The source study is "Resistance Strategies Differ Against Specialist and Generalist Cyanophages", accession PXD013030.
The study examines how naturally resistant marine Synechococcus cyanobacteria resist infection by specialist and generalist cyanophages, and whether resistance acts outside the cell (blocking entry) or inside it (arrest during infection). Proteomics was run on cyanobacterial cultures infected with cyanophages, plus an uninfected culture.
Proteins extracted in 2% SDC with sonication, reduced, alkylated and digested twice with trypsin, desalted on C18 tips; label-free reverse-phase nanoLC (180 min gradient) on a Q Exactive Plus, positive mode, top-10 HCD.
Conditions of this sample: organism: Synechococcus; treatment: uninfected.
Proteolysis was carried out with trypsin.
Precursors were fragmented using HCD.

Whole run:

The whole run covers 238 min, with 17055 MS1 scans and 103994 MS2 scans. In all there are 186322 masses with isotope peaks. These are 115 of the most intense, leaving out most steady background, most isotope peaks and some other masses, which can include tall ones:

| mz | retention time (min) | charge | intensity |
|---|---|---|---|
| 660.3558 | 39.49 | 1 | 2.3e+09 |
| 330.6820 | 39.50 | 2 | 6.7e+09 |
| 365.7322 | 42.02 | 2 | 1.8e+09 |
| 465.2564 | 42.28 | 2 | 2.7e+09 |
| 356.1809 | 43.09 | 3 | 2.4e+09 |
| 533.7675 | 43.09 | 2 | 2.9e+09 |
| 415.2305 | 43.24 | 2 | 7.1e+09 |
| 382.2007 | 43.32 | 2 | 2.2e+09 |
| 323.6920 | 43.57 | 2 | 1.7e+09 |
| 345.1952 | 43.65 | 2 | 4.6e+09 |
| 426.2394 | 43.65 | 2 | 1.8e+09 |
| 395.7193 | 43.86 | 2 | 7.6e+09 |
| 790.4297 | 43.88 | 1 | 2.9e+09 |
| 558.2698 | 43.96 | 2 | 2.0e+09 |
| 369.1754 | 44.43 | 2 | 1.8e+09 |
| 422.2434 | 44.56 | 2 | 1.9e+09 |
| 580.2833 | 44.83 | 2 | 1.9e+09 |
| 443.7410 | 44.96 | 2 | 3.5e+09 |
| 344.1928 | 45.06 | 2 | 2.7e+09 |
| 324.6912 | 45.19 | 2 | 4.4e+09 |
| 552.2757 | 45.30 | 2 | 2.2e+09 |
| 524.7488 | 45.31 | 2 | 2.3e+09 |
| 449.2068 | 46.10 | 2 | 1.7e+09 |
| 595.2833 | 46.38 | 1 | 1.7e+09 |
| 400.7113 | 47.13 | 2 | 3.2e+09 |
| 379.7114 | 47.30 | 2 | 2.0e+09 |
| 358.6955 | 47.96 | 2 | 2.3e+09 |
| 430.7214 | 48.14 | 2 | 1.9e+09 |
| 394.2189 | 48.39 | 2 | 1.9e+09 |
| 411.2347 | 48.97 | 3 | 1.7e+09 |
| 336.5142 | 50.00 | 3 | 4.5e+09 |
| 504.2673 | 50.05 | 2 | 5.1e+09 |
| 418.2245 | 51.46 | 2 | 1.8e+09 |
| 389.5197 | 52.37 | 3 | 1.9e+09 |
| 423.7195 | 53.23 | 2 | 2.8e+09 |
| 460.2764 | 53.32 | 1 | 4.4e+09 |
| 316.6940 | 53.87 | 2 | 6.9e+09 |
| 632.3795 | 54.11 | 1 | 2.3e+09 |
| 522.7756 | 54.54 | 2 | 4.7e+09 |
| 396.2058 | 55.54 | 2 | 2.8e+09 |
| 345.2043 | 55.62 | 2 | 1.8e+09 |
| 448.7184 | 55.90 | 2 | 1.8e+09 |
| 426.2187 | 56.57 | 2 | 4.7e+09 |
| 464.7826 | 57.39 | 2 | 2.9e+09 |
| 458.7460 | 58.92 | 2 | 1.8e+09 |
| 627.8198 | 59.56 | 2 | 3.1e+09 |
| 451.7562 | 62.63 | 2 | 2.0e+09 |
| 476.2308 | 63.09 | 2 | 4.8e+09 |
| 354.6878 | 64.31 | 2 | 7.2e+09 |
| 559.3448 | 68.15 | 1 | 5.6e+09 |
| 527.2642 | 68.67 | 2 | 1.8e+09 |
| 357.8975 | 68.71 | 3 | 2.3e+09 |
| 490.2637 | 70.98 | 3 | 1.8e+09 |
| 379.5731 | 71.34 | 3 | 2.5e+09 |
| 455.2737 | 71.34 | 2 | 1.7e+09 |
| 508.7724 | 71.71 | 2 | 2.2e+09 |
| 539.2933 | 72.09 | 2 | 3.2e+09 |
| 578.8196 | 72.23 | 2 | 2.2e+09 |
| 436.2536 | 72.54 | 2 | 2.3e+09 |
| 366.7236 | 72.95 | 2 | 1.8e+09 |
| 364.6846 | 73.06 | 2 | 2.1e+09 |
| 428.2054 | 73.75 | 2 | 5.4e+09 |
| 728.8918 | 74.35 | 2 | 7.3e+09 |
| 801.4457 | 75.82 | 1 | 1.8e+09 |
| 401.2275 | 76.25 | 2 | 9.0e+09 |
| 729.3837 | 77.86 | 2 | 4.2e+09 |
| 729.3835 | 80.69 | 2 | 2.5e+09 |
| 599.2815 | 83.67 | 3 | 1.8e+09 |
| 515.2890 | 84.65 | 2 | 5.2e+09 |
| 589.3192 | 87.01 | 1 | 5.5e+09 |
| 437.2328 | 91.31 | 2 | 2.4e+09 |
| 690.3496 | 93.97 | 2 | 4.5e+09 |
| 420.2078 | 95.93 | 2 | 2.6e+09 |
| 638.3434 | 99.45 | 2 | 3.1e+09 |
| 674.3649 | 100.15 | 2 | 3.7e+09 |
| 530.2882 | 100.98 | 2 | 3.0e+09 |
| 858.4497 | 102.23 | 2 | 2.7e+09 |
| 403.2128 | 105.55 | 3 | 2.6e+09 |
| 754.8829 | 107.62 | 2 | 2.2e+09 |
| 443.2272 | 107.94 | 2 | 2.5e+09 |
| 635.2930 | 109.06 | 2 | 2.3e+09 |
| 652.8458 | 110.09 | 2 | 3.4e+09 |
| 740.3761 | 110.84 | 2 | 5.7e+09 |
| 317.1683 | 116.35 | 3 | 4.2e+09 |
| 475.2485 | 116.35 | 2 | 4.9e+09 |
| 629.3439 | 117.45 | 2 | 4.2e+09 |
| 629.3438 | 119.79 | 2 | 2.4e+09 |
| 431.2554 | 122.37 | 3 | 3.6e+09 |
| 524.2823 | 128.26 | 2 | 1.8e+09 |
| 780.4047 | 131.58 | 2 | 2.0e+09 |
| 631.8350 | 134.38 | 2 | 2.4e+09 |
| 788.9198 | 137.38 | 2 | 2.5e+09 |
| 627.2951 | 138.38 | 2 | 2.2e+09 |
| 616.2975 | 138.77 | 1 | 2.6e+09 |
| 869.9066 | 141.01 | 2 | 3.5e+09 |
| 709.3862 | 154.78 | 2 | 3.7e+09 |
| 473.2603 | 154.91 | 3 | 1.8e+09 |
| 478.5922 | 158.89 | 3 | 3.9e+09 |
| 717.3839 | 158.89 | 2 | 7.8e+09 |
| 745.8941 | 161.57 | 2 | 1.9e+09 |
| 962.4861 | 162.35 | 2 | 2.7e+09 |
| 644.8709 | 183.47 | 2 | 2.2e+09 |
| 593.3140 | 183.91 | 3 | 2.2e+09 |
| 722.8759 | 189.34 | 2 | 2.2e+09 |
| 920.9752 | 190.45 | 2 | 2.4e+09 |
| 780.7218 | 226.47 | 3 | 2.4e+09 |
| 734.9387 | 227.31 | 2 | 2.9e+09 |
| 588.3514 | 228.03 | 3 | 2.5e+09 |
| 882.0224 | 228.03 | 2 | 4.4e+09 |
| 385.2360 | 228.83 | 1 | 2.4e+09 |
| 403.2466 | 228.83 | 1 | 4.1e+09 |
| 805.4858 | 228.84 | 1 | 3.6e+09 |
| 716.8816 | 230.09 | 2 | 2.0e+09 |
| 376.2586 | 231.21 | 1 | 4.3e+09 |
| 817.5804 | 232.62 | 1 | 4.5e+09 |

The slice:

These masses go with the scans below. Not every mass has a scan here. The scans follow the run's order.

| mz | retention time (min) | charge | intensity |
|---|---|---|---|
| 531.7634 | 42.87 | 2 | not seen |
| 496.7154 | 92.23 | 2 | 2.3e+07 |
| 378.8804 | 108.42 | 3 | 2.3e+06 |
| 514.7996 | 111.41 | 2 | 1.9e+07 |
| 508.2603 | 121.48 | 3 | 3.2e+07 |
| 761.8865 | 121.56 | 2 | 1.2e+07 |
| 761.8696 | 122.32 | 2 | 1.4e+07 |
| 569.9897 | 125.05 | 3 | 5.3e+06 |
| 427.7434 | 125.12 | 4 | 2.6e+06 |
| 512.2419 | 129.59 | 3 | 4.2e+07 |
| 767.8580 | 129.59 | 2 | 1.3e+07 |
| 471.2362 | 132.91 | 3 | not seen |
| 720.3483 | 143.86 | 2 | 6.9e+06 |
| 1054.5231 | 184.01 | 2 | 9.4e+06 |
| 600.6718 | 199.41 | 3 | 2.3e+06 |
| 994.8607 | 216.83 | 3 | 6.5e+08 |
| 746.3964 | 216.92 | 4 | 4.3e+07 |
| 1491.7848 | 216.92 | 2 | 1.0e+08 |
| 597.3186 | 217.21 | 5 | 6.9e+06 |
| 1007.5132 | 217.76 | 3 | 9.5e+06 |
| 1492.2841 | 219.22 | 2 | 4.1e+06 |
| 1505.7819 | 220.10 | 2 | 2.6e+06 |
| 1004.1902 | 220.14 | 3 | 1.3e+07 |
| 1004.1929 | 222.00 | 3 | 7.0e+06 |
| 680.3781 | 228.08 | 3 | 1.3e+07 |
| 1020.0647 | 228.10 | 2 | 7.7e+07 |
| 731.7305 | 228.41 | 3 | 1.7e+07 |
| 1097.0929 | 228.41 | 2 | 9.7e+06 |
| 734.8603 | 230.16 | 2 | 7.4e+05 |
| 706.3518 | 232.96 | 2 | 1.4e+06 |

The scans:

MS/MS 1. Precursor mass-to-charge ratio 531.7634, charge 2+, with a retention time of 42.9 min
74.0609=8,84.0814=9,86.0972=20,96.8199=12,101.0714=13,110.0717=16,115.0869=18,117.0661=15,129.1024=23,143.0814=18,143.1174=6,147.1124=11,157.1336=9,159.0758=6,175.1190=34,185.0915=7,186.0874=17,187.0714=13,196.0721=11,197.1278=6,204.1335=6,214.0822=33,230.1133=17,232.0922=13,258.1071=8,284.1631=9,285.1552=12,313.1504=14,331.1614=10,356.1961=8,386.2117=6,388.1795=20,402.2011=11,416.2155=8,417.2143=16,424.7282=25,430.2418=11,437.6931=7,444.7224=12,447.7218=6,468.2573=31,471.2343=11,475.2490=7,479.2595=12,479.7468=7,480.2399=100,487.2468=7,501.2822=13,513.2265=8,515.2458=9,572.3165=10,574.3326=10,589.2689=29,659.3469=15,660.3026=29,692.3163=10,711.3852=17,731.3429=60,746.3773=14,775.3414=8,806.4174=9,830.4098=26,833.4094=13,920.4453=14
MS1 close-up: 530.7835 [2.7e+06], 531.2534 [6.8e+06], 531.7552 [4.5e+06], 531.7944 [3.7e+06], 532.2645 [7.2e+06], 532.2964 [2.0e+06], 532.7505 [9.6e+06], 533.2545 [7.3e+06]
Annotation:
y1 +R 175.1190
y4 +SAP 430.2418
y5 +A 501.2822
y6 +A 572.3165
y7 +S 659.3469
y8 +S 746.3773
y9 +S 833.4094
y9 2+ 417.2143
y10 +S 920.4453
b2 +AA 143.0814
b3 +S 230.1133
a2 115.0869
Call: AASSSSAASAPR (high, 99%)

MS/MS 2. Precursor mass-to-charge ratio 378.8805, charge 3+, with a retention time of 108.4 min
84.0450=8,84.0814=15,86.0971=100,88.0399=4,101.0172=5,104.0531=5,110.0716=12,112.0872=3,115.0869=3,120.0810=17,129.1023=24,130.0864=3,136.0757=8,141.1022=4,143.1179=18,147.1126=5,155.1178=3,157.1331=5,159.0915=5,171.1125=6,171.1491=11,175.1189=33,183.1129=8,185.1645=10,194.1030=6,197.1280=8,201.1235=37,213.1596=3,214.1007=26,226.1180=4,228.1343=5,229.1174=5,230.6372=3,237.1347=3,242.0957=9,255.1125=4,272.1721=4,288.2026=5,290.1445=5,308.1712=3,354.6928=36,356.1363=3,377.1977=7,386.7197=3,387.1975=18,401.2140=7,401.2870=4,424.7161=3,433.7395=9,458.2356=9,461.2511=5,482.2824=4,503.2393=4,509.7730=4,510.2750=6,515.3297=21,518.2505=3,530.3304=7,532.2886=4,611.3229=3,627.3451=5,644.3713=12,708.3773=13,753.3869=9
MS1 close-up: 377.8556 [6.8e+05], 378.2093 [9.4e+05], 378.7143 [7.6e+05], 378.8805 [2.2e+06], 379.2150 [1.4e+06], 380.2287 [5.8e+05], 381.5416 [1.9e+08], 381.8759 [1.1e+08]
Annotation:
y1 +R 175.1189
y3 +IH[Carbamidomethyl] 482.2824
y4 +E 611.3229
y5 +P 708.3773
y5 2+ 354.6928
b2 +DI 229.1174
a1 88.0399
a2 201.1235
immonium E-H2O 84.0450
immonium L/I 86.0971
immonium H 110.0716
immonium R-NH3 112.0872
Call: DIVVPEIH[Carbamidomethyl]R (very low, 35%)

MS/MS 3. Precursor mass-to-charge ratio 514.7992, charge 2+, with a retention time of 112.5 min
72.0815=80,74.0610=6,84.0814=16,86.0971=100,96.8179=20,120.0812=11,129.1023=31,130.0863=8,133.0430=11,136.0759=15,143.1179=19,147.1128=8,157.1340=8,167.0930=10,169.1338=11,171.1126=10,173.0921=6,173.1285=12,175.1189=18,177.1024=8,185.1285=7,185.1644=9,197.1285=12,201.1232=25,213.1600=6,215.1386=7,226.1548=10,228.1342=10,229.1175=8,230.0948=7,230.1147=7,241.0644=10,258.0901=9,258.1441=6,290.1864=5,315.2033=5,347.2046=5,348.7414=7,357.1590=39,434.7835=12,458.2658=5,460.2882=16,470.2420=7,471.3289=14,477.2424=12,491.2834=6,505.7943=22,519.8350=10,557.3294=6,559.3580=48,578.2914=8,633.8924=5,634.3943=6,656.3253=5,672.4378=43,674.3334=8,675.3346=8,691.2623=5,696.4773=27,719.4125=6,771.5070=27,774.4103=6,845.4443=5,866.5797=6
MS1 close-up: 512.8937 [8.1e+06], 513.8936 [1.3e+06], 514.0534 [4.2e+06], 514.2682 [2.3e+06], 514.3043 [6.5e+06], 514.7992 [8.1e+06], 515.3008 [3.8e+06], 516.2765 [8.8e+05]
Annotation:
y1 +R 175.1189
y3 +TA 347.2046
y4 +L 460.2882
y5 +V 559.3580
y6 +I 672.4378
y7 +V 771.5070
y8 2+ +P 434.7835
b2 +C[Carbamidomethyl]P 258.0901
b3 +V 357.1590
b4 +I 470.2420
a1 133.0430
a2 230.0948
precursor-H2O 2+ 505.7943
PV-CO internal 169.1338
TA internal 173.0921
VI-CO internal 185.1644
PV internal 197.1285
VI internal 213.1600
LT internal 215.1386
immonium V 72.0815
immonium T 74.0610
immonium L/I 86.0971
Call: C[Carbamidomethyl]PVIVLTAR (high, 99%)

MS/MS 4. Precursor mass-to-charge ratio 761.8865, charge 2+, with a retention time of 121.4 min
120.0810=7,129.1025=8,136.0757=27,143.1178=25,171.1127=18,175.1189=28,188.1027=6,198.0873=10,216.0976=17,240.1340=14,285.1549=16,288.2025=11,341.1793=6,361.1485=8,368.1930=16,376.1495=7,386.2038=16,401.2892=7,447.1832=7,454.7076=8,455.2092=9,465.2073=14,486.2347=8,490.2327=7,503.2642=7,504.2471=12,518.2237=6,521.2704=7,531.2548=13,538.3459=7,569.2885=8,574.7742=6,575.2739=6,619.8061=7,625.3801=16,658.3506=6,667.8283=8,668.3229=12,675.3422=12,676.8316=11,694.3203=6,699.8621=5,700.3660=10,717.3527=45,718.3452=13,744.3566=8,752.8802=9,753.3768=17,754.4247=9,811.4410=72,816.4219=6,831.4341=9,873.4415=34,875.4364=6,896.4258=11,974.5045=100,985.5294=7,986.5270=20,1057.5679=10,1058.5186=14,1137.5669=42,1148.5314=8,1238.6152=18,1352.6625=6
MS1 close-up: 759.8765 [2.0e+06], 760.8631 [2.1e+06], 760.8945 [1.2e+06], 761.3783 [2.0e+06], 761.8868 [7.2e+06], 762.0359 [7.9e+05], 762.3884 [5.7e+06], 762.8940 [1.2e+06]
Annotation:
y1 +R 175.1189
y2 +L 288.2025
y3 +I 401.2892
y4 +H 538.3459
y5 +S 625.3801
y6 +E 754.4247
y7 +G 811.4410
y8 +Y 974.5045
y9 +Y 1137.5669
y9 2+ 569.2885
y10 +T 1238.6152
y10 2+ 619.8061
y11 +N 1352.6625
y11 2+ 676.8316
b2 +GL 171.1127
b3 +N 285.1549
b4 +T 386.2038
y11-H2O 2+ 667.8283
y11-NH3 2+ 668.3229
b4-H2O 368.1930
b5-H2O 531.2548
b6-H2O 694.3203
a2 143.1178
precursor-H2O 2+ 752.8802
precursor-NH3 2+ 753.3768
NT-CO internal 188.1027
NT-H2O internal 198.0873
NT internal 216.0976
immonium Y 136.0757
Call: GLNTYYGESHILR (high, 99%)

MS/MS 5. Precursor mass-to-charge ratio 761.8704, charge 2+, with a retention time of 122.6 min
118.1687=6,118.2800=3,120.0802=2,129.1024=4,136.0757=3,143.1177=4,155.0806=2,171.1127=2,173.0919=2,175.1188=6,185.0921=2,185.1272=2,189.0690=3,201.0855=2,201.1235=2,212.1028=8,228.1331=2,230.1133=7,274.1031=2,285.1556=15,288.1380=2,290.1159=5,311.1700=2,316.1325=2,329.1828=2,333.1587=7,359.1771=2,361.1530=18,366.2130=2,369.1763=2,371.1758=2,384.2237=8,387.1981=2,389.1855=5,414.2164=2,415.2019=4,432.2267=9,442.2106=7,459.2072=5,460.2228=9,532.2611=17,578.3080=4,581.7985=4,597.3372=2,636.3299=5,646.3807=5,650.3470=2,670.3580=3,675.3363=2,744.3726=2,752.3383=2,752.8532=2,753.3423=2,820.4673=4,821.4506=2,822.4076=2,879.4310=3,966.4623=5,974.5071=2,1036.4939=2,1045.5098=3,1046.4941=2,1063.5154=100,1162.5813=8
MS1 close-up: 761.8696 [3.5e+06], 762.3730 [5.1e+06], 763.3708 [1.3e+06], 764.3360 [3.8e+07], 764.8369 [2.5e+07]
Annotation:
y1 +R 175.1188
y6 636.3299
y7 +W 822.4076
y8 +G 879.4310
y9 +S 966.4623
y10 +P 1063.5154
y10 2+ 532.2611
y11 +V 1162.5813
y11 2+ 581.7985
b2 +AT 173.0919
b3 +G 230.1133
b4 +M 361.1530
b5 +V 460.2228
y10-H2O 1045.5098
y10-NH3 1046.4941
b2-H2O 155.0806
b3-H2O 212.1028
b5-H2O 442.2106
a4 333.1587
a5 432.2267
PS internal 185.0921
GM internal 189.0690
GMV internal 288.1380
TGM internal 290.1159
TGMV internal 389.1855
MVPS internal 415.2019
Call: ATGMVPSGWSATTTR (high, 99%)

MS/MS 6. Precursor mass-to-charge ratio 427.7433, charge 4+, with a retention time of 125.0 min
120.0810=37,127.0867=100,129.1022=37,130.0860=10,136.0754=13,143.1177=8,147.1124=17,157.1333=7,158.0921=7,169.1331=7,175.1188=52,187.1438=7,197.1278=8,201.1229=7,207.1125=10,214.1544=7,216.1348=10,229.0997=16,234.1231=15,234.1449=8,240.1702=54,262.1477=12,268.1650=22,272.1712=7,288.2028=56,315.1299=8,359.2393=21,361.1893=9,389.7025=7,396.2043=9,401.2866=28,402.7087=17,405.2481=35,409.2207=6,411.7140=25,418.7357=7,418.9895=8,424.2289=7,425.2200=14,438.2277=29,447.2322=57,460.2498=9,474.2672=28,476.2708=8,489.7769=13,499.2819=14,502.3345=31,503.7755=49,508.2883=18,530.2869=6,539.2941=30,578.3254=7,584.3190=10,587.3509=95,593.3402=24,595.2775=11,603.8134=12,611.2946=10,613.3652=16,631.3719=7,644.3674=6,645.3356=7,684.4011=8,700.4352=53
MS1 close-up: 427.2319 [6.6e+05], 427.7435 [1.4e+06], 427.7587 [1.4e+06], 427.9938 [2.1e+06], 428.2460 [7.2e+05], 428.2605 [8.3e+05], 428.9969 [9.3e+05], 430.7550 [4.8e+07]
Annotation:
y1 +R 175.1188
y2 +L 288.2028
y3 +L 401.2866
y4 +T 502.3345
y5 +E 631.3719
b5 584.3190
b6 2+ +H 361.1893
b7 2+ +T 411.7140
b8 2+ +A 447.2322
b9 2+ +L 503.7755
b10 2+ +A 539.2941
b11 2+ +E 603.8134
y1-NH3 158.0921
y5-H2O 613.3652
y6-H2O 684.4011
b7-H2O 2+ 402.7087
b8-H2O 2+ 438.2277
b10-H2O 2+ 530.2869
b12-H2O 2+ 645.3356
Call: GREIQHTALAETLLR (high, 99%)

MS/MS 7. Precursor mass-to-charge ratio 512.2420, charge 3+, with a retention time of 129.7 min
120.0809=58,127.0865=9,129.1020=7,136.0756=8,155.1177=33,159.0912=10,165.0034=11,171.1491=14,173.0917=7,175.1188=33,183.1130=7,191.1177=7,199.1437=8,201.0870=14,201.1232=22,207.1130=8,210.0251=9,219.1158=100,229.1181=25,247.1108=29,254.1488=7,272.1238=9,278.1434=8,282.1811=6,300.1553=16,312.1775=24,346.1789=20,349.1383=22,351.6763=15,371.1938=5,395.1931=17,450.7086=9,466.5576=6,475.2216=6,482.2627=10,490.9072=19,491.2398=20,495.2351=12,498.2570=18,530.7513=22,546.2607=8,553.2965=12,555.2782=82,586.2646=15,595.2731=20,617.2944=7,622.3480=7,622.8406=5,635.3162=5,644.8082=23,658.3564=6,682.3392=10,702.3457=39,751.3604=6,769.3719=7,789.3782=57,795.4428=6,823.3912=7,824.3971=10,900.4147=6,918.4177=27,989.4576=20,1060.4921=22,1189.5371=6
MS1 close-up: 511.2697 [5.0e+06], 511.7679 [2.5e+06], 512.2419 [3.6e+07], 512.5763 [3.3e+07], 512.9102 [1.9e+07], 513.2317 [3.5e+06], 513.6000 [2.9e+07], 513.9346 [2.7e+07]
Annotation:
y1 +R 175.1188
y2 +H 312.1775
y3 +W 498.2570
y4 +G 555.2782
y4 2+ 278.1434
y5 +F 702.3457
y5 2+ 351.6763
y6 +S 789.3782
y6 2+ 395.1931
y7 +E 918.4177
y8 +A 989.4576
y8 2+ 495.2351
y9 +A 1060.4921
y9 2+ 530.7513
y10 +E 1189.5371
y10 2+ 595.2731
y11 2+ +V 644.8082
b2 +M[Oxidation]V 247.1108
b3 +V 346.1789
b4 +E 475.2216
b5 +A 546.2607
b6 +A 617.2944
y7-H2O 900.4147
y7-H2O 2+ 450.7086
y10-H2O 2+ 586.2646
b2-CH4SO 183.1130
b3-CH4SO 282.1811
b5-CH4SO 482.2627
b6-CH4SO 553.2965
b7-CH4SO 682.3392
b8-CH4SO 769.3719
a2 219.1158
precursor-CH4SO 3+ 490.9072
VV-CO internal 171.1491
EA-CO internal 173.0917
VV internal 199.1437
EA internal 201.0870
VE-CO internal 201.1232
VE internal 229.1181
EAA internal 272.1238
VEA internal 300.1553
VEAA internal 371.1938
immonium F 120.0809
immonium W 159.0912
precursor-CH4SO 3+ isotope 491.2398
Call: M[Oxidation]VVEAAESFGWHR (high, 99%)

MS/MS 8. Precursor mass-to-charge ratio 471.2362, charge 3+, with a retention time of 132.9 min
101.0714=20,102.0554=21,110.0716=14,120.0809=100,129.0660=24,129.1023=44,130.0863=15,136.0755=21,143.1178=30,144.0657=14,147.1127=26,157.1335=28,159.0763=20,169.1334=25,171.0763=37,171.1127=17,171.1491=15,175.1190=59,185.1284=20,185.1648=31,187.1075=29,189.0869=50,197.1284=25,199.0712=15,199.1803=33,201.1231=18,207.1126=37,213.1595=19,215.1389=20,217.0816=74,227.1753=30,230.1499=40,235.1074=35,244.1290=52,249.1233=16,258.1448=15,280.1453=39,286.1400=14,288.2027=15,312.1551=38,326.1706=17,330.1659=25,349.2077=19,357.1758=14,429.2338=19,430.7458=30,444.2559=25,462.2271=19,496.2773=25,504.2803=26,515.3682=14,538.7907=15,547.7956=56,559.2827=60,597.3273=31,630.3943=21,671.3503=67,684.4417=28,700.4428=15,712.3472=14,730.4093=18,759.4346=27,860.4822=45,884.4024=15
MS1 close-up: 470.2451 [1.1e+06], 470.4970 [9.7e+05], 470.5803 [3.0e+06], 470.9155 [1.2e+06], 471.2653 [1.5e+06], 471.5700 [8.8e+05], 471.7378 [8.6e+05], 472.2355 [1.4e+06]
Annotation:
y1 +K 147.1127
y3 +TT 349.2077
y4 +F 496.2773
y5 +T 597.3273
y6 +D 712.3472
y8 +GD 884.4024
b2 +DT 217.0816
b3 +L 330.1659
b4 +V 429.2338
y1-H2O 129.1023
y1-NH3 130.0863
y2-H2O 230.1499
b2-H2O 199.0712
b3-H2O 312.1551
a2 189.0869
immonium F 120.0809
Call: DTLVVGDDTFTTK (high, 99%)
Likely also present: TDVSFTEDVLKR (3+, m/z 470.58): y1 175.1190, y4 515.3682, y5 630.3943, y6 759.4346, y7 860.4822

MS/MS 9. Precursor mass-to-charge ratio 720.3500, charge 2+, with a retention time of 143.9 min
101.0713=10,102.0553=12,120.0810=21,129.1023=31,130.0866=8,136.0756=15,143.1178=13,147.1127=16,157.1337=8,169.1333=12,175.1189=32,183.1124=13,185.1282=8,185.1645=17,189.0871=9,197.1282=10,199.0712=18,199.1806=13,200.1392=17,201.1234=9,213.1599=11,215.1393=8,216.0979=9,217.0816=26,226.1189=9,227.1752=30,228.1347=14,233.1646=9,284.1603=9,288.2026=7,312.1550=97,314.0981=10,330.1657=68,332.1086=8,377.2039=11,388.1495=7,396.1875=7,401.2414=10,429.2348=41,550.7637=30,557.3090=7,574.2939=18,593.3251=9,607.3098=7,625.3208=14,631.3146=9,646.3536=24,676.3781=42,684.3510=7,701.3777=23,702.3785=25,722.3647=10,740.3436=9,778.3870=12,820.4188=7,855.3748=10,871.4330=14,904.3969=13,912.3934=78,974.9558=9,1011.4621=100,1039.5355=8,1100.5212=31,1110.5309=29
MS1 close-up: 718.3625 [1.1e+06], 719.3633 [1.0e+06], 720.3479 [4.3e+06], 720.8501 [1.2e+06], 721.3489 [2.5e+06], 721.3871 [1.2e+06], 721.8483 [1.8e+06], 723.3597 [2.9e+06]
Annotation:
y1 +K 147.1127
y3 +T[Formyl]T 377.2039
y5 +TF 625.3208
y6 +D 740.3436
y7 +D 855.3748
y8 +G 912.3934
y9 +V 1011.4621
y10 +V 1110.5309
b2 +DT 217.0816
b3 +L 330.1657
b4 +V 429.2348
y1-H2O 129.1023
y1-NH3 130.0866
y5-H2O 607.3098
b2-H2O 199.0712
b3-H2O 312.1550
a2 189.0871
a4 401.2414
LV-CO internal 185.1645
TL-H2O internal 197.1282
LV internal 213.1599
TL internal 215.1393
DDT-H2O internal 314.0981
DDT internal 332.1086
immonium F 120.0810
Call: DTLVVGDDTFT[Formyl]TK (low, 45%); else DTLVVGDDTFTT[Formyl]K (low, 45%)
The site of the modification is ambiguous.

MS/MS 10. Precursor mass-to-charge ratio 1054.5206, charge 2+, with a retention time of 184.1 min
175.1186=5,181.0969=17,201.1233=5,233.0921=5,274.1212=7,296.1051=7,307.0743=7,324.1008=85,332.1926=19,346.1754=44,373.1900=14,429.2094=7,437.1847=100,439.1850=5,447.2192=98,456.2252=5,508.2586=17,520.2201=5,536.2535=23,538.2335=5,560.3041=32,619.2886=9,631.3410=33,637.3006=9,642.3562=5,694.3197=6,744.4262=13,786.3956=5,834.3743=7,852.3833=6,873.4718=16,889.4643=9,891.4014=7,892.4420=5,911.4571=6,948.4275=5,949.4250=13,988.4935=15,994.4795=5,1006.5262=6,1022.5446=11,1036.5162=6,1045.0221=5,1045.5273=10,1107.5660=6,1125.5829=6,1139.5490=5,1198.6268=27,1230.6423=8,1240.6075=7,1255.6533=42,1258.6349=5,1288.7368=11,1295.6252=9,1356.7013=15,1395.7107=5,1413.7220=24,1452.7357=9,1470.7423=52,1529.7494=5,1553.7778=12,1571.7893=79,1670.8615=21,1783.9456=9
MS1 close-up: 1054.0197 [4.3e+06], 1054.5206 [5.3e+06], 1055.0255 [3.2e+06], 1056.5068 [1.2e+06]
Annotation: no assignments
Call: not identified

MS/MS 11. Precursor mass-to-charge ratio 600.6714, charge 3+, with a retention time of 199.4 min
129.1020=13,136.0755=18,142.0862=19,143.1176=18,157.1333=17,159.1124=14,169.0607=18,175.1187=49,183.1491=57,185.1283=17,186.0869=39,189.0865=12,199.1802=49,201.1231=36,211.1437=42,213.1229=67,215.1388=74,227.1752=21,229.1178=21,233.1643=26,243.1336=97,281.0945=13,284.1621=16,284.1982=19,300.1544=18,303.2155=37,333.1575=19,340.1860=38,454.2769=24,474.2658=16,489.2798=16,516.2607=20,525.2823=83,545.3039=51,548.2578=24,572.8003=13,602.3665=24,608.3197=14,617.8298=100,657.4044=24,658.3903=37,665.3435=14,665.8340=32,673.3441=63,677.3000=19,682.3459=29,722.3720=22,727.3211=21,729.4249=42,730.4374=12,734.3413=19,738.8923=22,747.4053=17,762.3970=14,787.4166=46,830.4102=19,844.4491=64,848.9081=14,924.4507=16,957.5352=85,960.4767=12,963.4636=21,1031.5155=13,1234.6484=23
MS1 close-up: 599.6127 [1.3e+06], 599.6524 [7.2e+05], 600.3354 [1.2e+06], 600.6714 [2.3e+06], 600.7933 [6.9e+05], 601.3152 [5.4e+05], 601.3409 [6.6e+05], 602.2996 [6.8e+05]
Annotation:
y1 +R 175.1187
y5 657.4044
y7 2+ +LH 454.2769
y10 +PDD 1234.6484
y10 2+ 617.8298
y11 2+ +E 682.3459
y12 2+ +L 738.8923
y13 2+ +P 787.4166
y13 3+ 525.2823
b2 +LL 227.1752
y11-H2O 2+ 673.3441
a2 199.1802
PLE internal 340.1860
Call: LLPLEPDDLHQLLQR (high, 99%)

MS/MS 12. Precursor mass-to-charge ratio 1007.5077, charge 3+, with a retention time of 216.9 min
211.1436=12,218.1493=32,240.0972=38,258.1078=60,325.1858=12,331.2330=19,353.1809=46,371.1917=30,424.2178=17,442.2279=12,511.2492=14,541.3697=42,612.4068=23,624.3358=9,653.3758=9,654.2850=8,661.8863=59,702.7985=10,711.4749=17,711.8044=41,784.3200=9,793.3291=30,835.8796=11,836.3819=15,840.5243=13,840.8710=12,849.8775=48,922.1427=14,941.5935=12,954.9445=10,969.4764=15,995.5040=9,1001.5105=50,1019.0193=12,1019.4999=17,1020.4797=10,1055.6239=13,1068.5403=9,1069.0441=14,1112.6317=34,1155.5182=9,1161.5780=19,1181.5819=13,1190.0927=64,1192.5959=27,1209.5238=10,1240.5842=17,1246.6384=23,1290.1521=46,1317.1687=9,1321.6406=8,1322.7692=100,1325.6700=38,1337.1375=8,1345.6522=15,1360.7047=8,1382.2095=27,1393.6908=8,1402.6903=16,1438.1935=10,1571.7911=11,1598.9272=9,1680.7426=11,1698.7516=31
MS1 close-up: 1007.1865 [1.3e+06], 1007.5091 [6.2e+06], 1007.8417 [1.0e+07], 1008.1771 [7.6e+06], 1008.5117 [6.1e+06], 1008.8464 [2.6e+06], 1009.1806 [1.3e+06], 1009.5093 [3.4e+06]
Annotation:
y2 +AK 218.1493
y3 +I 331.2330
y5 +PI 541.3697
y6 +A 612.4068
y7 +V 711.4749
y8 +E 840.5243
y11 +GNT 1112.6317
y13 +PL 1322.7692
y13 2+ 661.8863
y15 +YL 1598.9272
y18 2+ +GED[Cation:Ca] 969.4764
y19 2+ +V 1019.0193
y20 2+ +V 1068.5403
y22 2+ +GE 1161.5780
y23 2+ +G 1190.0927
y24 2+ +L 1246.6384
y25 2+ +S 1290.1521
y26 2+ +A 1325.6700
y27 2+ +L 1382.2095
b2 +EQ 258.1078
b3 +L 371.1917
b4 +A 442.2279
b16 1698.7516
y13-NH3 2+ 653.3758
y23-NH3 2+ 1181.5819
y26-NH3 2+ 1317.1687
b2-H2O 240.0972
b3-H2O 353.1809
b4-H2O 424.2178
b5-H2O 511.2492
b6-H2O 624.3358
b16-H2O 1680.7426
precursor-H2O 3+ 1001.5105
LP internal 211.1436
y20 2+ isotope 1069.0441
Call: EQLASLGGEVVGEDYLPLGNTEVAPIIAK with a calcium ion in place of two protons (+37.947 Da); the site is not settled (fairly high, 90%)

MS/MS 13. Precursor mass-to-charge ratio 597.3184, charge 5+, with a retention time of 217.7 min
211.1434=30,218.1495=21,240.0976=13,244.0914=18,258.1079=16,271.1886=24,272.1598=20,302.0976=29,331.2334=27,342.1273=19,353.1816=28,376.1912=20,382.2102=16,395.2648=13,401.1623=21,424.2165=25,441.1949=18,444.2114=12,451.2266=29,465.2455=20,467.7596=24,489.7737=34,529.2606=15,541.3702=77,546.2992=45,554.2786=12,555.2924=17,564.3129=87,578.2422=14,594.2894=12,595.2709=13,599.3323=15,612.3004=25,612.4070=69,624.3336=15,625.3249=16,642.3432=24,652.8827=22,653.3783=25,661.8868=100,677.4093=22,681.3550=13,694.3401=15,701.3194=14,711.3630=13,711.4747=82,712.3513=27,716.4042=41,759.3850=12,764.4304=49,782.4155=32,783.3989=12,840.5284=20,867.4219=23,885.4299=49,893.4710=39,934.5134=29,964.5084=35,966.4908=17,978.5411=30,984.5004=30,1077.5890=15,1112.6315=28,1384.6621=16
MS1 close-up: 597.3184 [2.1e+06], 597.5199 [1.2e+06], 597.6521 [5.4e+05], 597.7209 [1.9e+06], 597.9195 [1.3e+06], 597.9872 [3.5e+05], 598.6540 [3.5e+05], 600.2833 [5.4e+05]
Relative to scan 12, the neutral mass is about 37.95 Da lighter. The peaks in common include scan 12's b2, y2, y3, y5, y6, y7, y11 and y13 2+.
Annotation:
y2 +AK 218.1495
y3 +I 331.2334
y5 +PI 541.3702
y5 2+ 271.1886
y6 +A 612.4070
y7 +V 711.4747
y11 1112.6315
y13 2+ +PL 661.8868
b2 +EQ 258.1079
b5 +LAS 529.2606
b6 +L 642.3432
b9 +GGE 885.4299
b10 +V 984.5004
b14 1384.6621
y13-H2O 2+ 652.8827
y13-NH3 2+ 653.3783
b2-H2O 240.0976
b3-H2O 353.1816
b4-H2O 424.2165
b6-H2O 624.3336
b7-H2O 681.3550
b9-H2O 867.4219
b10-H2O 966.4908
LP internal 211.1434
GGE internal 244.0914
LAS internal 272.1598
GED internal 302.0976
PLGN internal 382.2102
APII internal 395.2648
NTEV internal 444.2114
PLGNTE internal 612.3004
Call: EQLASLGGEVVGEDYLPLGNTEVAPIIAK (high, 99%)

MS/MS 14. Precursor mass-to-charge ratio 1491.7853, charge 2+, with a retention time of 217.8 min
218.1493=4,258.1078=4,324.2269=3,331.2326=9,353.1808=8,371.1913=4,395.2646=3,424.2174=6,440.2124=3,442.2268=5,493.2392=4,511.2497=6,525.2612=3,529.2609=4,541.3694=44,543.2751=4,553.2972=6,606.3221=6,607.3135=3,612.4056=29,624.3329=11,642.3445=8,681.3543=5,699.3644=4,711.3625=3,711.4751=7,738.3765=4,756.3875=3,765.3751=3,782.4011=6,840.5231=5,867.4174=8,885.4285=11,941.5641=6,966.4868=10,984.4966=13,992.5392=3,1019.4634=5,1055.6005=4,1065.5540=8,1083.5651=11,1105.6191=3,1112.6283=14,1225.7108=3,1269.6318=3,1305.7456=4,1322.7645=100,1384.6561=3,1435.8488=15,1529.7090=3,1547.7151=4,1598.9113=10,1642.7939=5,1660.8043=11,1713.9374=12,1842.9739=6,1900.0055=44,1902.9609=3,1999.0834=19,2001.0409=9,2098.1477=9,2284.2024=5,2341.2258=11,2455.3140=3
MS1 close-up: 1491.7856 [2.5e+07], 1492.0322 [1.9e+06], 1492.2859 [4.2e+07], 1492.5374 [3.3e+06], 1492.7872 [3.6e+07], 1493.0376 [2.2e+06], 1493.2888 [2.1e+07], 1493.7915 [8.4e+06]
The same neutral mass as scan 13, at another charge and at about the same time. The peaks in common include that scan's b10, b14, y2, y3, y5, y6, y7 and y11.
Annotation:
y2 +AK 218.1493
y3 +I 331.2326
y5 +PI 541.3694
y6 +A 612.4056
y7 +V 711.4751
y8 +E 840.5231
y9 +T 941.5641
y10 +N 1055.6005
y11 +G 1112.6283
y12 +L 1225.7108
y13 +P 1322.7645
y14 +L 1435.8488
y15 +Y 1598.9113
y16 +D 1713.9374
y17 +E 1842.9739
y18 +G 1900.0055
y19 +V 1999.0834
y20 +V 2098.1477
y22 +GE 2284.2024
y23 +G 2341.2258
b2 +EQ 258.1078
b3 +L 371.1913
b4 +A 442.2268
b5 +S 529.2609
b6 +L 642.3445
b7 +G 699.3644
b8 +G 756.3875
b9 +E 885.4285
b10 +V 984.4966
b11 +V 1083.5651
b13 +GE 1269.6318
b14 +D 1384.6561
b15 +Y 1547.7151
b16 +L 1660.8043
y13-NH3 1305.7456
b3-H2O 353.1808
b4-H2O 424.2174
b5-H2O 511.2497
b6-H2O 624.3329
b7-H2O 681.3543
b8-H2O 738.3765
b9-H2O 867.4174
b10-H2O 966.4868
b11-H2O 1065.5540
b15-H2O 1529.7090
b16-H2O 1642.7939
LPL internal 324.2269
APII internal 395.2646
Call: EQLASLGGEVVGEDYLPLGNTEVAPIIAK (high, 99%)

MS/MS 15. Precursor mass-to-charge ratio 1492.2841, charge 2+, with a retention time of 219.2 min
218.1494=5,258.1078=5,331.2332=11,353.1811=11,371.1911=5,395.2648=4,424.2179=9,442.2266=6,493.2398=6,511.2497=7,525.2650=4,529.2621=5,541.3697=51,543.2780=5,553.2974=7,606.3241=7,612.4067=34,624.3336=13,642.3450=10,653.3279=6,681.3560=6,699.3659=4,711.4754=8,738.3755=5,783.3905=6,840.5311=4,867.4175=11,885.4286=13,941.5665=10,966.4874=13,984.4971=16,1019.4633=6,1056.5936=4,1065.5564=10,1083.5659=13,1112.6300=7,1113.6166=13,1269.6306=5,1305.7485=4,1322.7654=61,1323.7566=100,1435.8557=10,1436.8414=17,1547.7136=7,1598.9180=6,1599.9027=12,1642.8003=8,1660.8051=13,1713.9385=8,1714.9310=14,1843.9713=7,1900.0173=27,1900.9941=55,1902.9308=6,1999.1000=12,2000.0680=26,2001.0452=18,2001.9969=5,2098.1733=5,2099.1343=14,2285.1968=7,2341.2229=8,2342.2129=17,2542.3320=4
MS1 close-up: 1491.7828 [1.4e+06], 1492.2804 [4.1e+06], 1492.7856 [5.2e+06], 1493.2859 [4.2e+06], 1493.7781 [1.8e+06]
Relative to scan 14, this peptide measures about 1.00 Da heavier. Shared peaks include that scan's b15, b16, y2, y3, y5, y6, y7 and y9. Moved by the same mass: that scan's y10 to 1056.5936, y11 to 1113.6166, y13 to 1323.7566, y14 to 1436.8414, y15 to 1599.9027.
Annotation:
y2 +AK 218.1494
y3 +I 331.2332
y5 +PI 541.3697
y6 +A 612.4067
y7 +V 711.4754
y9 +TE 941.5665
y10 +N[Deamidated] 1056.5936
y11 +G 1113.6166
y13 +PL 1323.7566
y14 +L 1436.8414
y15 +Y 1599.9027
y16 +D 1714.9310
y17 +E 1843.9713
y18 +G 1900.9941
y19 +V 2000.0680
y20 +V 2099.1343
y22 +GE 2285.1968
y23 +G 2342.2129
y25 +SL 2542.3320
b2 +EQ 258.1078
b3 +L 371.1911
b4 +A 442.2266
b5 +S 529.2621
b6 +L 642.3450
b7 +G 699.3659
b9 +GE 885.4286
b10 +V 984.4971
b11 +V 1083.5659
b13 +GE 1269.6306
b15 +DY 1547.7136
b16 +L 1660.8051
y13-H2O 1305.7485
b3-H2O 353.1811
b4-H2O 424.2179
b5-H2O 511.2497
b6-H2O 624.3336
b7-H2O 681.3560
b8-H2O 738.3755
b9-H2O 867.4175
b10-H2O 966.4874
b11-H2O 1065.5564
b16-H2O 1642.8003
APII internal 395.2648
Call: EQLASLGGEVVGEDYLPLGN[Deamidated]TEVAPIIAK (high, 98%)

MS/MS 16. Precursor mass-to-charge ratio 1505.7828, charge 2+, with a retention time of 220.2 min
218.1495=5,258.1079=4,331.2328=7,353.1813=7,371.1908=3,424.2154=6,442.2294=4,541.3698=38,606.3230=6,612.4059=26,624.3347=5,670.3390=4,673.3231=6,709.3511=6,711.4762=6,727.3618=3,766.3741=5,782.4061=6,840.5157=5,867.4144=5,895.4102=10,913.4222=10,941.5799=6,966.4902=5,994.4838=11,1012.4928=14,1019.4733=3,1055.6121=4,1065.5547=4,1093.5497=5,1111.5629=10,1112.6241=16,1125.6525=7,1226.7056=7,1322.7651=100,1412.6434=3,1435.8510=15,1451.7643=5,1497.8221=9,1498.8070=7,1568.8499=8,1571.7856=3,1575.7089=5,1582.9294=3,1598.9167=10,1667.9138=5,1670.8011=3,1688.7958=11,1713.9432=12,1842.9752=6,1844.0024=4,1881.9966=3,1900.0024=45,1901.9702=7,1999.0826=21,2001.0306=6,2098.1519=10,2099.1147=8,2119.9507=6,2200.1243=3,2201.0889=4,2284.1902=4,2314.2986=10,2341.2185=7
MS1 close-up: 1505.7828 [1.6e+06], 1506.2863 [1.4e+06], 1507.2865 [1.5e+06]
Relative to scan 14, the neutral mass is about 27.99 Da heavier. The peaks in common include that scan's y15, y16, y17, y18, y19, y20, y22 and y23. Shifted by that mass: scan 14's b6 to 670.3390, b7 to 727.3618, b9 to 913.4222, b10 to 1012.4928, b11 to 1111.5629.
Annotation:
y2 +AK 218.1495
y3 +I 331.2328
y5 +PI 541.3698
y6 +A 612.4059
y7 +V 711.4762
y8 +E 840.5157
y10 +NT 1055.6121
y11 +G 1112.6241
y13 +PL 1322.7651
y14 +L 1435.8510
y15 +Y 1598.9167
y16 +D 1713.9432
y17 +E 1842.9752
y18 +G 1900.0024
y19 +V 1999.0826
y20 +V 2098.1519
y22 +GE 2284.1902
y23 +G 2341.2185
b2 +EQ 258.1079
b3 +L 371.1908
b4 +A 442.2294
b6 +S[Formyl]L 670.3390
b7 +G 727.3618
b9 +GE 913.4222
b10 +V 1012.4928
b11 +V 1111.5629
b14 +GED 1412.6434
b15 +Y 1575.7089
b16 +L 1688.7958
y18-H2O 1881.9966
b3-H2O 353.1813
b4-H2O 424.2154
b7-H2O 709.3511
b8-H2O 766.3741
b9-H2O 895.4102
b10-H2O 994.4838
b11-H2O 1093.5497
b16-H2O 1670.8011
Call: EQLAS[Formyl]LGGEVVGEDYLPLGNTEVAPIIAK (fairly high, 85%)

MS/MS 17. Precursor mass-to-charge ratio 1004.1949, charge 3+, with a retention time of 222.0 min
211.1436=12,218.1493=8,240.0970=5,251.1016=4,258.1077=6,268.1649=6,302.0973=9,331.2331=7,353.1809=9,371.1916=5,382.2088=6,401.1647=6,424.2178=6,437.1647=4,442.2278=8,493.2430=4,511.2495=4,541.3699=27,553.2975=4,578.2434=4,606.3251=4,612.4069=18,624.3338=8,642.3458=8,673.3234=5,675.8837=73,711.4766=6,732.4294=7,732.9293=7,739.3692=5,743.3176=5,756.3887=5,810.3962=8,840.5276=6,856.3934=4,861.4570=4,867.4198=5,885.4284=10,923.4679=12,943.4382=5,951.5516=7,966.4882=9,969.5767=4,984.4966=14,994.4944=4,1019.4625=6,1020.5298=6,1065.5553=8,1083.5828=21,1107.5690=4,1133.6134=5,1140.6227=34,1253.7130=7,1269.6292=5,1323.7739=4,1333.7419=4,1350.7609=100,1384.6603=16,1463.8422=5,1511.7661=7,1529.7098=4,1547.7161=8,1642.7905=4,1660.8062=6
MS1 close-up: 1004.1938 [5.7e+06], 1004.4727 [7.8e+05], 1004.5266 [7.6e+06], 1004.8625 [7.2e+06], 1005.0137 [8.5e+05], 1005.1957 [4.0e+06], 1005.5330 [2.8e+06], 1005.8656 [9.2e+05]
The same neutral mass as scan 16, at another charge, but 2 min later. A modification may sit on another residue here, which would move the fragments between the two sites. The peaks in common include that scan's b2, b3, b4, y2, y3, y5, y6 and y7.
Annotation:
y2 +AK 218.1493
y3 +I 331.2331
y5 +PI 541.3699
y6 +A 612.4069
y7 +V 711.4766
y11 1140.6227
y12 +L 1253.7130
y13 +P 1350.7609
y13 2+ 675.8837
y14 +L 1463.8422
y14 2+ 732.4294
b2 +EQ 258.1077
b3 +L 371.1916
b4 +A 442.2278
b6 +SL 642.3458
b8 +GG 756.3887
b9 +E 885.4284
b10 +V 984.4966
b13 +VGE 1269.6292
b14 +D 1384.6603
b15 +Y 1547.7161
b16 +L 1660.8062
y9-H2O 951.5516
y13-NH3 1333.7419
b2-H2O 240.0970
b3-H2O 353.1809
b4-H2O 424.2178
b5-H2O 511.2495
b6-H2O 624.3338
b9-H2O 867.4198
b10-H2O 966.4882
b11-H2O 1065.5553
b15-H2O 1529.7098
b16-H2O 1642.7905
LP internal 211.1436
PLG internal 268.1649
GED internal 302.0973
PLGN internal 382.2088
VGED internal 401.1647
y14 2+ isotope 732.9293
Call: EQLASLGGEVVGEDYLPLGNT[Formyl]EVAPIIAK (fairly high, 90%)

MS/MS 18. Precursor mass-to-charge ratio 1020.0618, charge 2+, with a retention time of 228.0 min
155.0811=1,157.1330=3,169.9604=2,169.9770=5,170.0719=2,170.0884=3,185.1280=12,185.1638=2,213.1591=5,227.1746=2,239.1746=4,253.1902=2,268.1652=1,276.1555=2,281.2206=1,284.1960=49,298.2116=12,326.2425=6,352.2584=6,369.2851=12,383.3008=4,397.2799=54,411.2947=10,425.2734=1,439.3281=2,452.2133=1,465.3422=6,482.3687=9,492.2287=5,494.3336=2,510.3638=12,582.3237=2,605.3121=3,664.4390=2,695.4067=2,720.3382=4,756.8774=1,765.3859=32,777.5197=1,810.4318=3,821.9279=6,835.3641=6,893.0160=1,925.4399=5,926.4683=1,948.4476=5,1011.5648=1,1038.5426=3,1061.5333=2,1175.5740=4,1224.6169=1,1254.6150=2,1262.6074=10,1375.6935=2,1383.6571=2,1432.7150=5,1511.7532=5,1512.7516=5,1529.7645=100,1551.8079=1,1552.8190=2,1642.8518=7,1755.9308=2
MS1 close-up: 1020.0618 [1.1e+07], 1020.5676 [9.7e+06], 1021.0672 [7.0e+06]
Annotation:
y2 +EK 276.1555
y4 +SE 492.2287
y5 +I 605.3121
y6 +D 720.3382
y7 +D 835.3641
y8 +I 948.4476
y9 +L 1061.5333
y10 +N 1175.5740
y11 +S 1262.6074
y12 +L 1375.6935
y13 +G 1432.7150
y14 +P 1529.7645
y14 2+ 765.3859
y15 +L 1642.8518
y15 2+ 821.9279
y16 +L 1755.9308
b2 +AL 185.1280
b3 +V 284.1960
b4 +L 397.2799
b5 +L 510.3638
b7 +PG 664.4390
b8 +L 777.5197
y14-H2O 1511.7532
y14-NH3 1512.7516
y14-NH3 2+ 756.8774
a2 157.1330
a4 369.2851
a5 482.3687
PG internal 155.0811
LV-CO internal 185.1638
LV internal 213.1591
LL internal 227.1746
LPG internal 268.1652
LVL internal 326.2425
LVLL internal 439.3281
PGLSNL internal 582.3237
Call: ALVLLPGLSNLIDDISEEK (fairly high, 90%)

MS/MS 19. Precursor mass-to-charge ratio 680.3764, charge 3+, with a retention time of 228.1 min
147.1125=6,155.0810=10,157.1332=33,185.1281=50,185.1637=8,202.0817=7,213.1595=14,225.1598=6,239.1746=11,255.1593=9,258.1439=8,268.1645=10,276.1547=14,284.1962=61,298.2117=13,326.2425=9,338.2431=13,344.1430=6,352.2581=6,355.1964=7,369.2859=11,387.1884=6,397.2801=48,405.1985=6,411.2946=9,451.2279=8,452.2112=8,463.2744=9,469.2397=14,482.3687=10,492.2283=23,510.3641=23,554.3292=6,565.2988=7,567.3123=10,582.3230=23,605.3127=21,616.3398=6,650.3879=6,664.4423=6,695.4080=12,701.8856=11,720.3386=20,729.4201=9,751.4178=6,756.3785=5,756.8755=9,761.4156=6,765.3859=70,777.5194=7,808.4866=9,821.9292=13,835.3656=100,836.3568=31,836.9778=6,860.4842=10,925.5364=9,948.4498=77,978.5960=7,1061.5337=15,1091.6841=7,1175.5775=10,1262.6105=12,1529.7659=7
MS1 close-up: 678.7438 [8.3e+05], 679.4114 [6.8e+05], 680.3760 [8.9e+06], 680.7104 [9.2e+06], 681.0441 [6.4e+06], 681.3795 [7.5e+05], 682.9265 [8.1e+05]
Same neutral mass as scan 18, at another charge and at about the same time. The peaks in common include that scan's y7, y8, y9, y10, y11, y14, y14 2+ and y15 2+.
Annotation:
y1 +K 147.1125
y2 +E 276.1547
y3 +E 405.1985
y4 +S 492.2283
y5 +I 605.3127
y6 +D 720.3386
y7 +D 835.3656
y8 +I 948.4498
y9 +L 1061.5337
y10 +N 1175.5775
y11 +S 1262.6105
y14 +PGL 1529.7659
y14 2+ 765.3859
y15 2+ +L 821.9292
b2 +AL 185.1281
b3 +V 284.1962
b4 +L 397.2801
b5 +L 510.3641
b7 +PG 664.4423
b8 +L 777.5194
b10 +SN 978.5960
b11 +L 1091.6841
y2-H2O 258.1439
y3-H2O 387.1884
y14-H2O 2+ 756.3785
y14-NH3 2+ 756.8755
a2 157.1332
a4 369.2859
a5 482.3687
PG internal 155.0810
LV-CO internal 185.1637
SN internal 202.0817
LV internal 213.1595
LPG internal 268.1645
LVL internal 326.2425
IDD internal 344.1430
PGLS internal 355.1964
PGLSN internal 469.2397
PGLSNL internal 582.3230
Call: ALVLLPGLSNLIDDISEEK (fairly high, 90%)

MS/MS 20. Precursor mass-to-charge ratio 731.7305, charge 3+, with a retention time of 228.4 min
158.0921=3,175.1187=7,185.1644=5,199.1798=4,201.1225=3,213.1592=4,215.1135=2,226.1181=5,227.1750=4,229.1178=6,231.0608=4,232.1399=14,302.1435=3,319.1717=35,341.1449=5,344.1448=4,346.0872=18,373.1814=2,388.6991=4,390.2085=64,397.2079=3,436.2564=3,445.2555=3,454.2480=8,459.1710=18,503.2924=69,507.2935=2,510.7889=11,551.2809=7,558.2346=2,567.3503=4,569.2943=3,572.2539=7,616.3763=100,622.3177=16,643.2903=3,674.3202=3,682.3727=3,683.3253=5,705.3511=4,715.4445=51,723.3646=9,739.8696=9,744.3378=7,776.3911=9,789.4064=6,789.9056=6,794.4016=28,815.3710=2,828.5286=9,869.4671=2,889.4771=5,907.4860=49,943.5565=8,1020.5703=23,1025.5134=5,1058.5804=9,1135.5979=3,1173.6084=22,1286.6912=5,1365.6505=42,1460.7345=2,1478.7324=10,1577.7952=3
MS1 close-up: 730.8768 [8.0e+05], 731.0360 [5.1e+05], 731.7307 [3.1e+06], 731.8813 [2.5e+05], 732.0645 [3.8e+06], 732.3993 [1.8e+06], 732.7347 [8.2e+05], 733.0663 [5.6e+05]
Annotation:
y1 +R 175.1187
y2 +G 232.1399
y3 +S 319.1717
y4 +A 390.2085
y5 +L 503.2924
y6 +L 616.3763
y7 +V 715.4445
y8 +L 828.5286
y9 +D 943.5565
y10 +D 1058.5804
y11 +D 1173.6084
y12 +I 1286.6912
b3 +DPQ 341.1449
b5 +PL 551.2809
b6 +A 622.3177
b7 +T 723.3646
b8 +A 794.4016
b9 +L 907.4860
b10 +I 1020.5703
b11 +D 1135.5979
b13 +DD 1365.6505
b14 +L 1478.7324
b15 +V 1577.7952
y1-NH3 158.0921
y2-NH3 215.1135
y3-NH3 302.1435
y4-NH3 373.1814
b7-H2O 705.3511
b8-H2O 776.3911
b9-H2O 889.4771
b14-H2O 1460.7345
LV-CO internal 185.1644
LI-CO internal 199.1798
ID-CO internal 201.1225
LV internal 213.1592
PQ internal 226.1181
LI internal 227.1750
ID internal 229.1178
DD internal 231.0608
IDD internal 344.1448
DDD internal 346.0872
PQPL internal 436.2564
IDDD internal 459.1710
PQPLA internal 507.2935
PLATAL internal 567.3503
Call: DPQPLATALIDDDLVLLASGR (high, 98%)

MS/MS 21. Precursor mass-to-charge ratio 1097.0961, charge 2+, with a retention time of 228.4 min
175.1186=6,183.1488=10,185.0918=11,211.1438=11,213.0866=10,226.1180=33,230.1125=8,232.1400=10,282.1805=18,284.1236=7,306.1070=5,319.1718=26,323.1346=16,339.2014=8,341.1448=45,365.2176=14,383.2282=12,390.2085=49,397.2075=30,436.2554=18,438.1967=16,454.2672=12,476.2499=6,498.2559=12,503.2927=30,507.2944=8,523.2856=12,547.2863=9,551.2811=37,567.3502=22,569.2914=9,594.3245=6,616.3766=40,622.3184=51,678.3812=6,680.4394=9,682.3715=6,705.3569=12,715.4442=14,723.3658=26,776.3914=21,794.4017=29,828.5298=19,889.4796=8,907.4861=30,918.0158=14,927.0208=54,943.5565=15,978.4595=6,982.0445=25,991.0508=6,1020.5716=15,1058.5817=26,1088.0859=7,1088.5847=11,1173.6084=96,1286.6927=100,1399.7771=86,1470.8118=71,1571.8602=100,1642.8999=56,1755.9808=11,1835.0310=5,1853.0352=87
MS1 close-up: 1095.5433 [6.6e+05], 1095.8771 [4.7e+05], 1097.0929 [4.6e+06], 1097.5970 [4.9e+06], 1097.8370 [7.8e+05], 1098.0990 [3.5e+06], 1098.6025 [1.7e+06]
The same neutral mass as scan 20, in a different charge state and at about the same time. Shared peaks include scan 20's y5, y6, y7, y8, y9, y10, y11 and y12.
Annotation:
y1 +R 175.1186
y2 +G 232.1400
y3 +S 319.1718
y4 +A 390.2085
y5 +L 503.2927
y6 +L 616.3766
y7 +V 715.4442
y8 +L 828.5298
y9 +D 943.5565
y10 +D 1058.5817
y11 +D 1173.6084
y12 +I 1286.6927
y13 +L 1399.7771
y14 +A 1470.8118
y15 +T 1571.8602
y16 +A 1642.8999
y17 +L 1755.9808
y18 +P 1853.0352
y18 2+ 927.0208
y19 2+ +Q 991.0508
b2 +DP 213.0866
b3 +Q 341.1448
b4 +P 438.1967
b5 +L 551.2811
b6 +A 622.3184
b7 +T 723.3658
b8 +A 794.4017
b9 +L 907.4861
b10 +I 1020.5716
y18-H2O 1835.0310
y18-H2O 2+ 918.0158
y19-H2O 2+ 982.0445
b3-H2O 323.1346
b7-H2O 705.3569
b8-H2O 776.3914
b9-H2O 889.4796
a2 185.0918
a5 523.2856
a6 594.3245
precursor-H2O 2+ 1088.0859
precursor-NH3 2+ 1088.5847
PL-CO internal 183.1488
PL internal 211.1438
PQ internal 226.1180
PLA internal 282.1805
QPL internal 339.2014
PLAT internal 383.2282
PQPL internal 436.2554
PLATA internal 454.2672
PQPLA internal 507.2944
PLATAL internal 567.3502
Call: DPQPLATALIDDDLVLLASGR (high, 99%)

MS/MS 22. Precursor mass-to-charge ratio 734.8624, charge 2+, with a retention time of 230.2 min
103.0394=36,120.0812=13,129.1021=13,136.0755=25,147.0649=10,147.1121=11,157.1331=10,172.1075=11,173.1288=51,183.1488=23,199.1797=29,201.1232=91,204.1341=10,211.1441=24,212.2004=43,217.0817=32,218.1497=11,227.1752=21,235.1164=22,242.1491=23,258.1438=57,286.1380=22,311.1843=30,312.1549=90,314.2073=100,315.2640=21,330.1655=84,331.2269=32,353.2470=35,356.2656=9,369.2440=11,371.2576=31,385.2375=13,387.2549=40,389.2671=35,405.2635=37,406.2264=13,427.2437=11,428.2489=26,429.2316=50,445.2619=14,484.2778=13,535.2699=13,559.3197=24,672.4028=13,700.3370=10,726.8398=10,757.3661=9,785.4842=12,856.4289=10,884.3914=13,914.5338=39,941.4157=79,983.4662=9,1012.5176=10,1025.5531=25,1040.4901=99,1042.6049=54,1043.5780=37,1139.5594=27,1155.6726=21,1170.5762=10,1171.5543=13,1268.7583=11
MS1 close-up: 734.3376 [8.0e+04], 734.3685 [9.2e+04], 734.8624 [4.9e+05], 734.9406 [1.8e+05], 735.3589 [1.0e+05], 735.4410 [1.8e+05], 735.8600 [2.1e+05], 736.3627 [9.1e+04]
Annotation:
y1 +K 147.1121
y7 884.3914
y8 +G 941.4157
y9 +V 1040.4901
y10 +V 1139.5594
b2 +DT 217.0817
b3 +L 330.1655
b4 +V 429.2316
b7 +VGD[Carbamidomethyl] 757.3661
y1-H2O 129.1021
b3-H2O 312.1549
TLV internal 314.2073
immonium F 120.0812
Call: DTLVVGD[Carbamidomethyl]DTFTTK (very low, 25%); else DTLVVGDD[Carbamidomethyl]TFTTK (very low, 15%); else DTLVVGDDTFTTK[Carbamidomethyl] (very low, 10%)
The site of the modification is ambiguous.

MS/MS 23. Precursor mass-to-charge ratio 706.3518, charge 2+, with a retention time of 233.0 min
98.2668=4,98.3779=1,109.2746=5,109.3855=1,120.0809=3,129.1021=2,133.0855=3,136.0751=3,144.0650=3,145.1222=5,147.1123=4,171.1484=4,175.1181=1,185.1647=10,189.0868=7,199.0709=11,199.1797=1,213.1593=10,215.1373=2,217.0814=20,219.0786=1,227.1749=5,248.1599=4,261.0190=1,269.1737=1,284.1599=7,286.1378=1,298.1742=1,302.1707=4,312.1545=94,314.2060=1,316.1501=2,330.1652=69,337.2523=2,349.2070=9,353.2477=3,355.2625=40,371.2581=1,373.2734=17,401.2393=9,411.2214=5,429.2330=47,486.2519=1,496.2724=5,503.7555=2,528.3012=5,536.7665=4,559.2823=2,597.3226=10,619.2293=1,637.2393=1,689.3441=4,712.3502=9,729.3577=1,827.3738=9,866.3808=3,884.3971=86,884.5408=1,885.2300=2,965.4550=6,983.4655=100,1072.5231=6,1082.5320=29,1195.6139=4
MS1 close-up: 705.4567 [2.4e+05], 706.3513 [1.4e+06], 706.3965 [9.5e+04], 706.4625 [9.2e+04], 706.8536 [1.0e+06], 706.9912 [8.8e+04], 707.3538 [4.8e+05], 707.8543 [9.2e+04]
Same neutral mass as scan 8, in a different charge state, but 100 min later. Recurring here: scan 8's b3, b4, y1, y3, y4, y5, y6 and y8.
Annotation:
y1 +K 147.1123
y2 +T 248.1599
y3 +T 349.2070
y4 +F 496.2724
y5 +T 597.3226
y6 +D 712.3502
y7 +D 827.3738
y8 +G 884.3971
y9 +V 983.4655
y10 +V 1082.5320
y11 +L 1195.6139
b2 +DT 217.0814
b3 +L 330.1652
b4 +V 429.2330
b5 +V 528.3012
y1-H2O 129.1021
y8-H2O 866.3808
y9-H2O 965.4550
b2-H2O 199.0709
b3-H2O 312.1545
b4-H2O 411.2214
a2 189.0868
a3 302.1707
a4 401.2393
LV-CO internal 185.1647
LV internal 213.1593
TL internal 215.1373
TLV internal 314.2060
immonium F 120.0809
Call: DTLVVGDDTFTTK (high, 99%)

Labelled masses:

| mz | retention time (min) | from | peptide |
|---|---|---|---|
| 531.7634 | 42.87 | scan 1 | AASSSSAASAPR |
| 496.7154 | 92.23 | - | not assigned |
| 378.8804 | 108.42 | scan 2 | DIVVPEIH[Carbamidomethyl]R (only a guess) |
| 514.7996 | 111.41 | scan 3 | C[Carbamidomethyl]PVIVLTAR |
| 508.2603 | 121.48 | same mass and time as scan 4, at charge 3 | GLNTYYGESHILR |
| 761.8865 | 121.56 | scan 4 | GLNTYYGESHILR |
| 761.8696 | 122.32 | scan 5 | ATGMVPSGWSATTTR |
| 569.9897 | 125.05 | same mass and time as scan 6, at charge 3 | GREIQHTALAETLLR |
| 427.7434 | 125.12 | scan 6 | GREIQHTALAETLLR |
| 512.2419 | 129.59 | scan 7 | M[Oxidation]VVEAAESFGWHR |
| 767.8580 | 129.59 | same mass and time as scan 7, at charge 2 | M[Oxidation]VVEAAESFGWHR |
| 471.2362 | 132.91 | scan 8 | DTLVVGDDTFTTK |
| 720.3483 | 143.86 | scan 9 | DTLVVGDDTFT[Formyl]TK (site uncertain) |
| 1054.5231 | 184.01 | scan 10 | not assigned |
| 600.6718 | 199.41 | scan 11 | LLPLEPDDLHQLLQR |
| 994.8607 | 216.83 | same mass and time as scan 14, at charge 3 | EQLASLGGEVVGEDYLPLGNTEVAPIIAK |
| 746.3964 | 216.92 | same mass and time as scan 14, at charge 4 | EQLASLGGEVVGEDYLPLGNTEVAPIIAK |
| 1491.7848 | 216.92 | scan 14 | EQLASLGGEVVGEDYLPLGNTEVAPIIAK |
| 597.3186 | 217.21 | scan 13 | EQLASLGGEVVGEDYLPLGNTEVAPIIAK |
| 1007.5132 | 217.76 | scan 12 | EQLASLGGEVVGEDYLPLGNTEVAPIIAK plus a calcium ion in place of two protons (+37.947 Da), site not determined |
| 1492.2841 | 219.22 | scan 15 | EQLASLGGEVVGEDYLPLGN[Deamidated]TEVAPIIAK |
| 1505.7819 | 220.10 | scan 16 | EQLAS[Formyl]LGGEVVGEDYLPLGNTEVAPIIAK |
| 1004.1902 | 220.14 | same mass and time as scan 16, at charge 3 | EQLAS[Formyl]LGGEVVGEDYLPLGNTEVAPIIAK |
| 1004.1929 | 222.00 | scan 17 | EQLASLGGEVVGEDYLPLGNT[Formyl]EVAPIIAK |
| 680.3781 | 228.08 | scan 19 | ALVLLPGLSNLIDDISEEK |
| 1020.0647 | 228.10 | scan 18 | ALVLLPGLSNLIDDISEEK |
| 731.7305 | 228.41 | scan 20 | DPQPLATALIDDDLVLLASGR |
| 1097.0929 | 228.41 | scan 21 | DPQPLATALIDDDLVLLASGR |
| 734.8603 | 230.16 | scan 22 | DTLVVGD[Carbamidomethyl]DTFTTK (only a guess) |
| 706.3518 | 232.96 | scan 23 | DTLVVGDDTFTTK |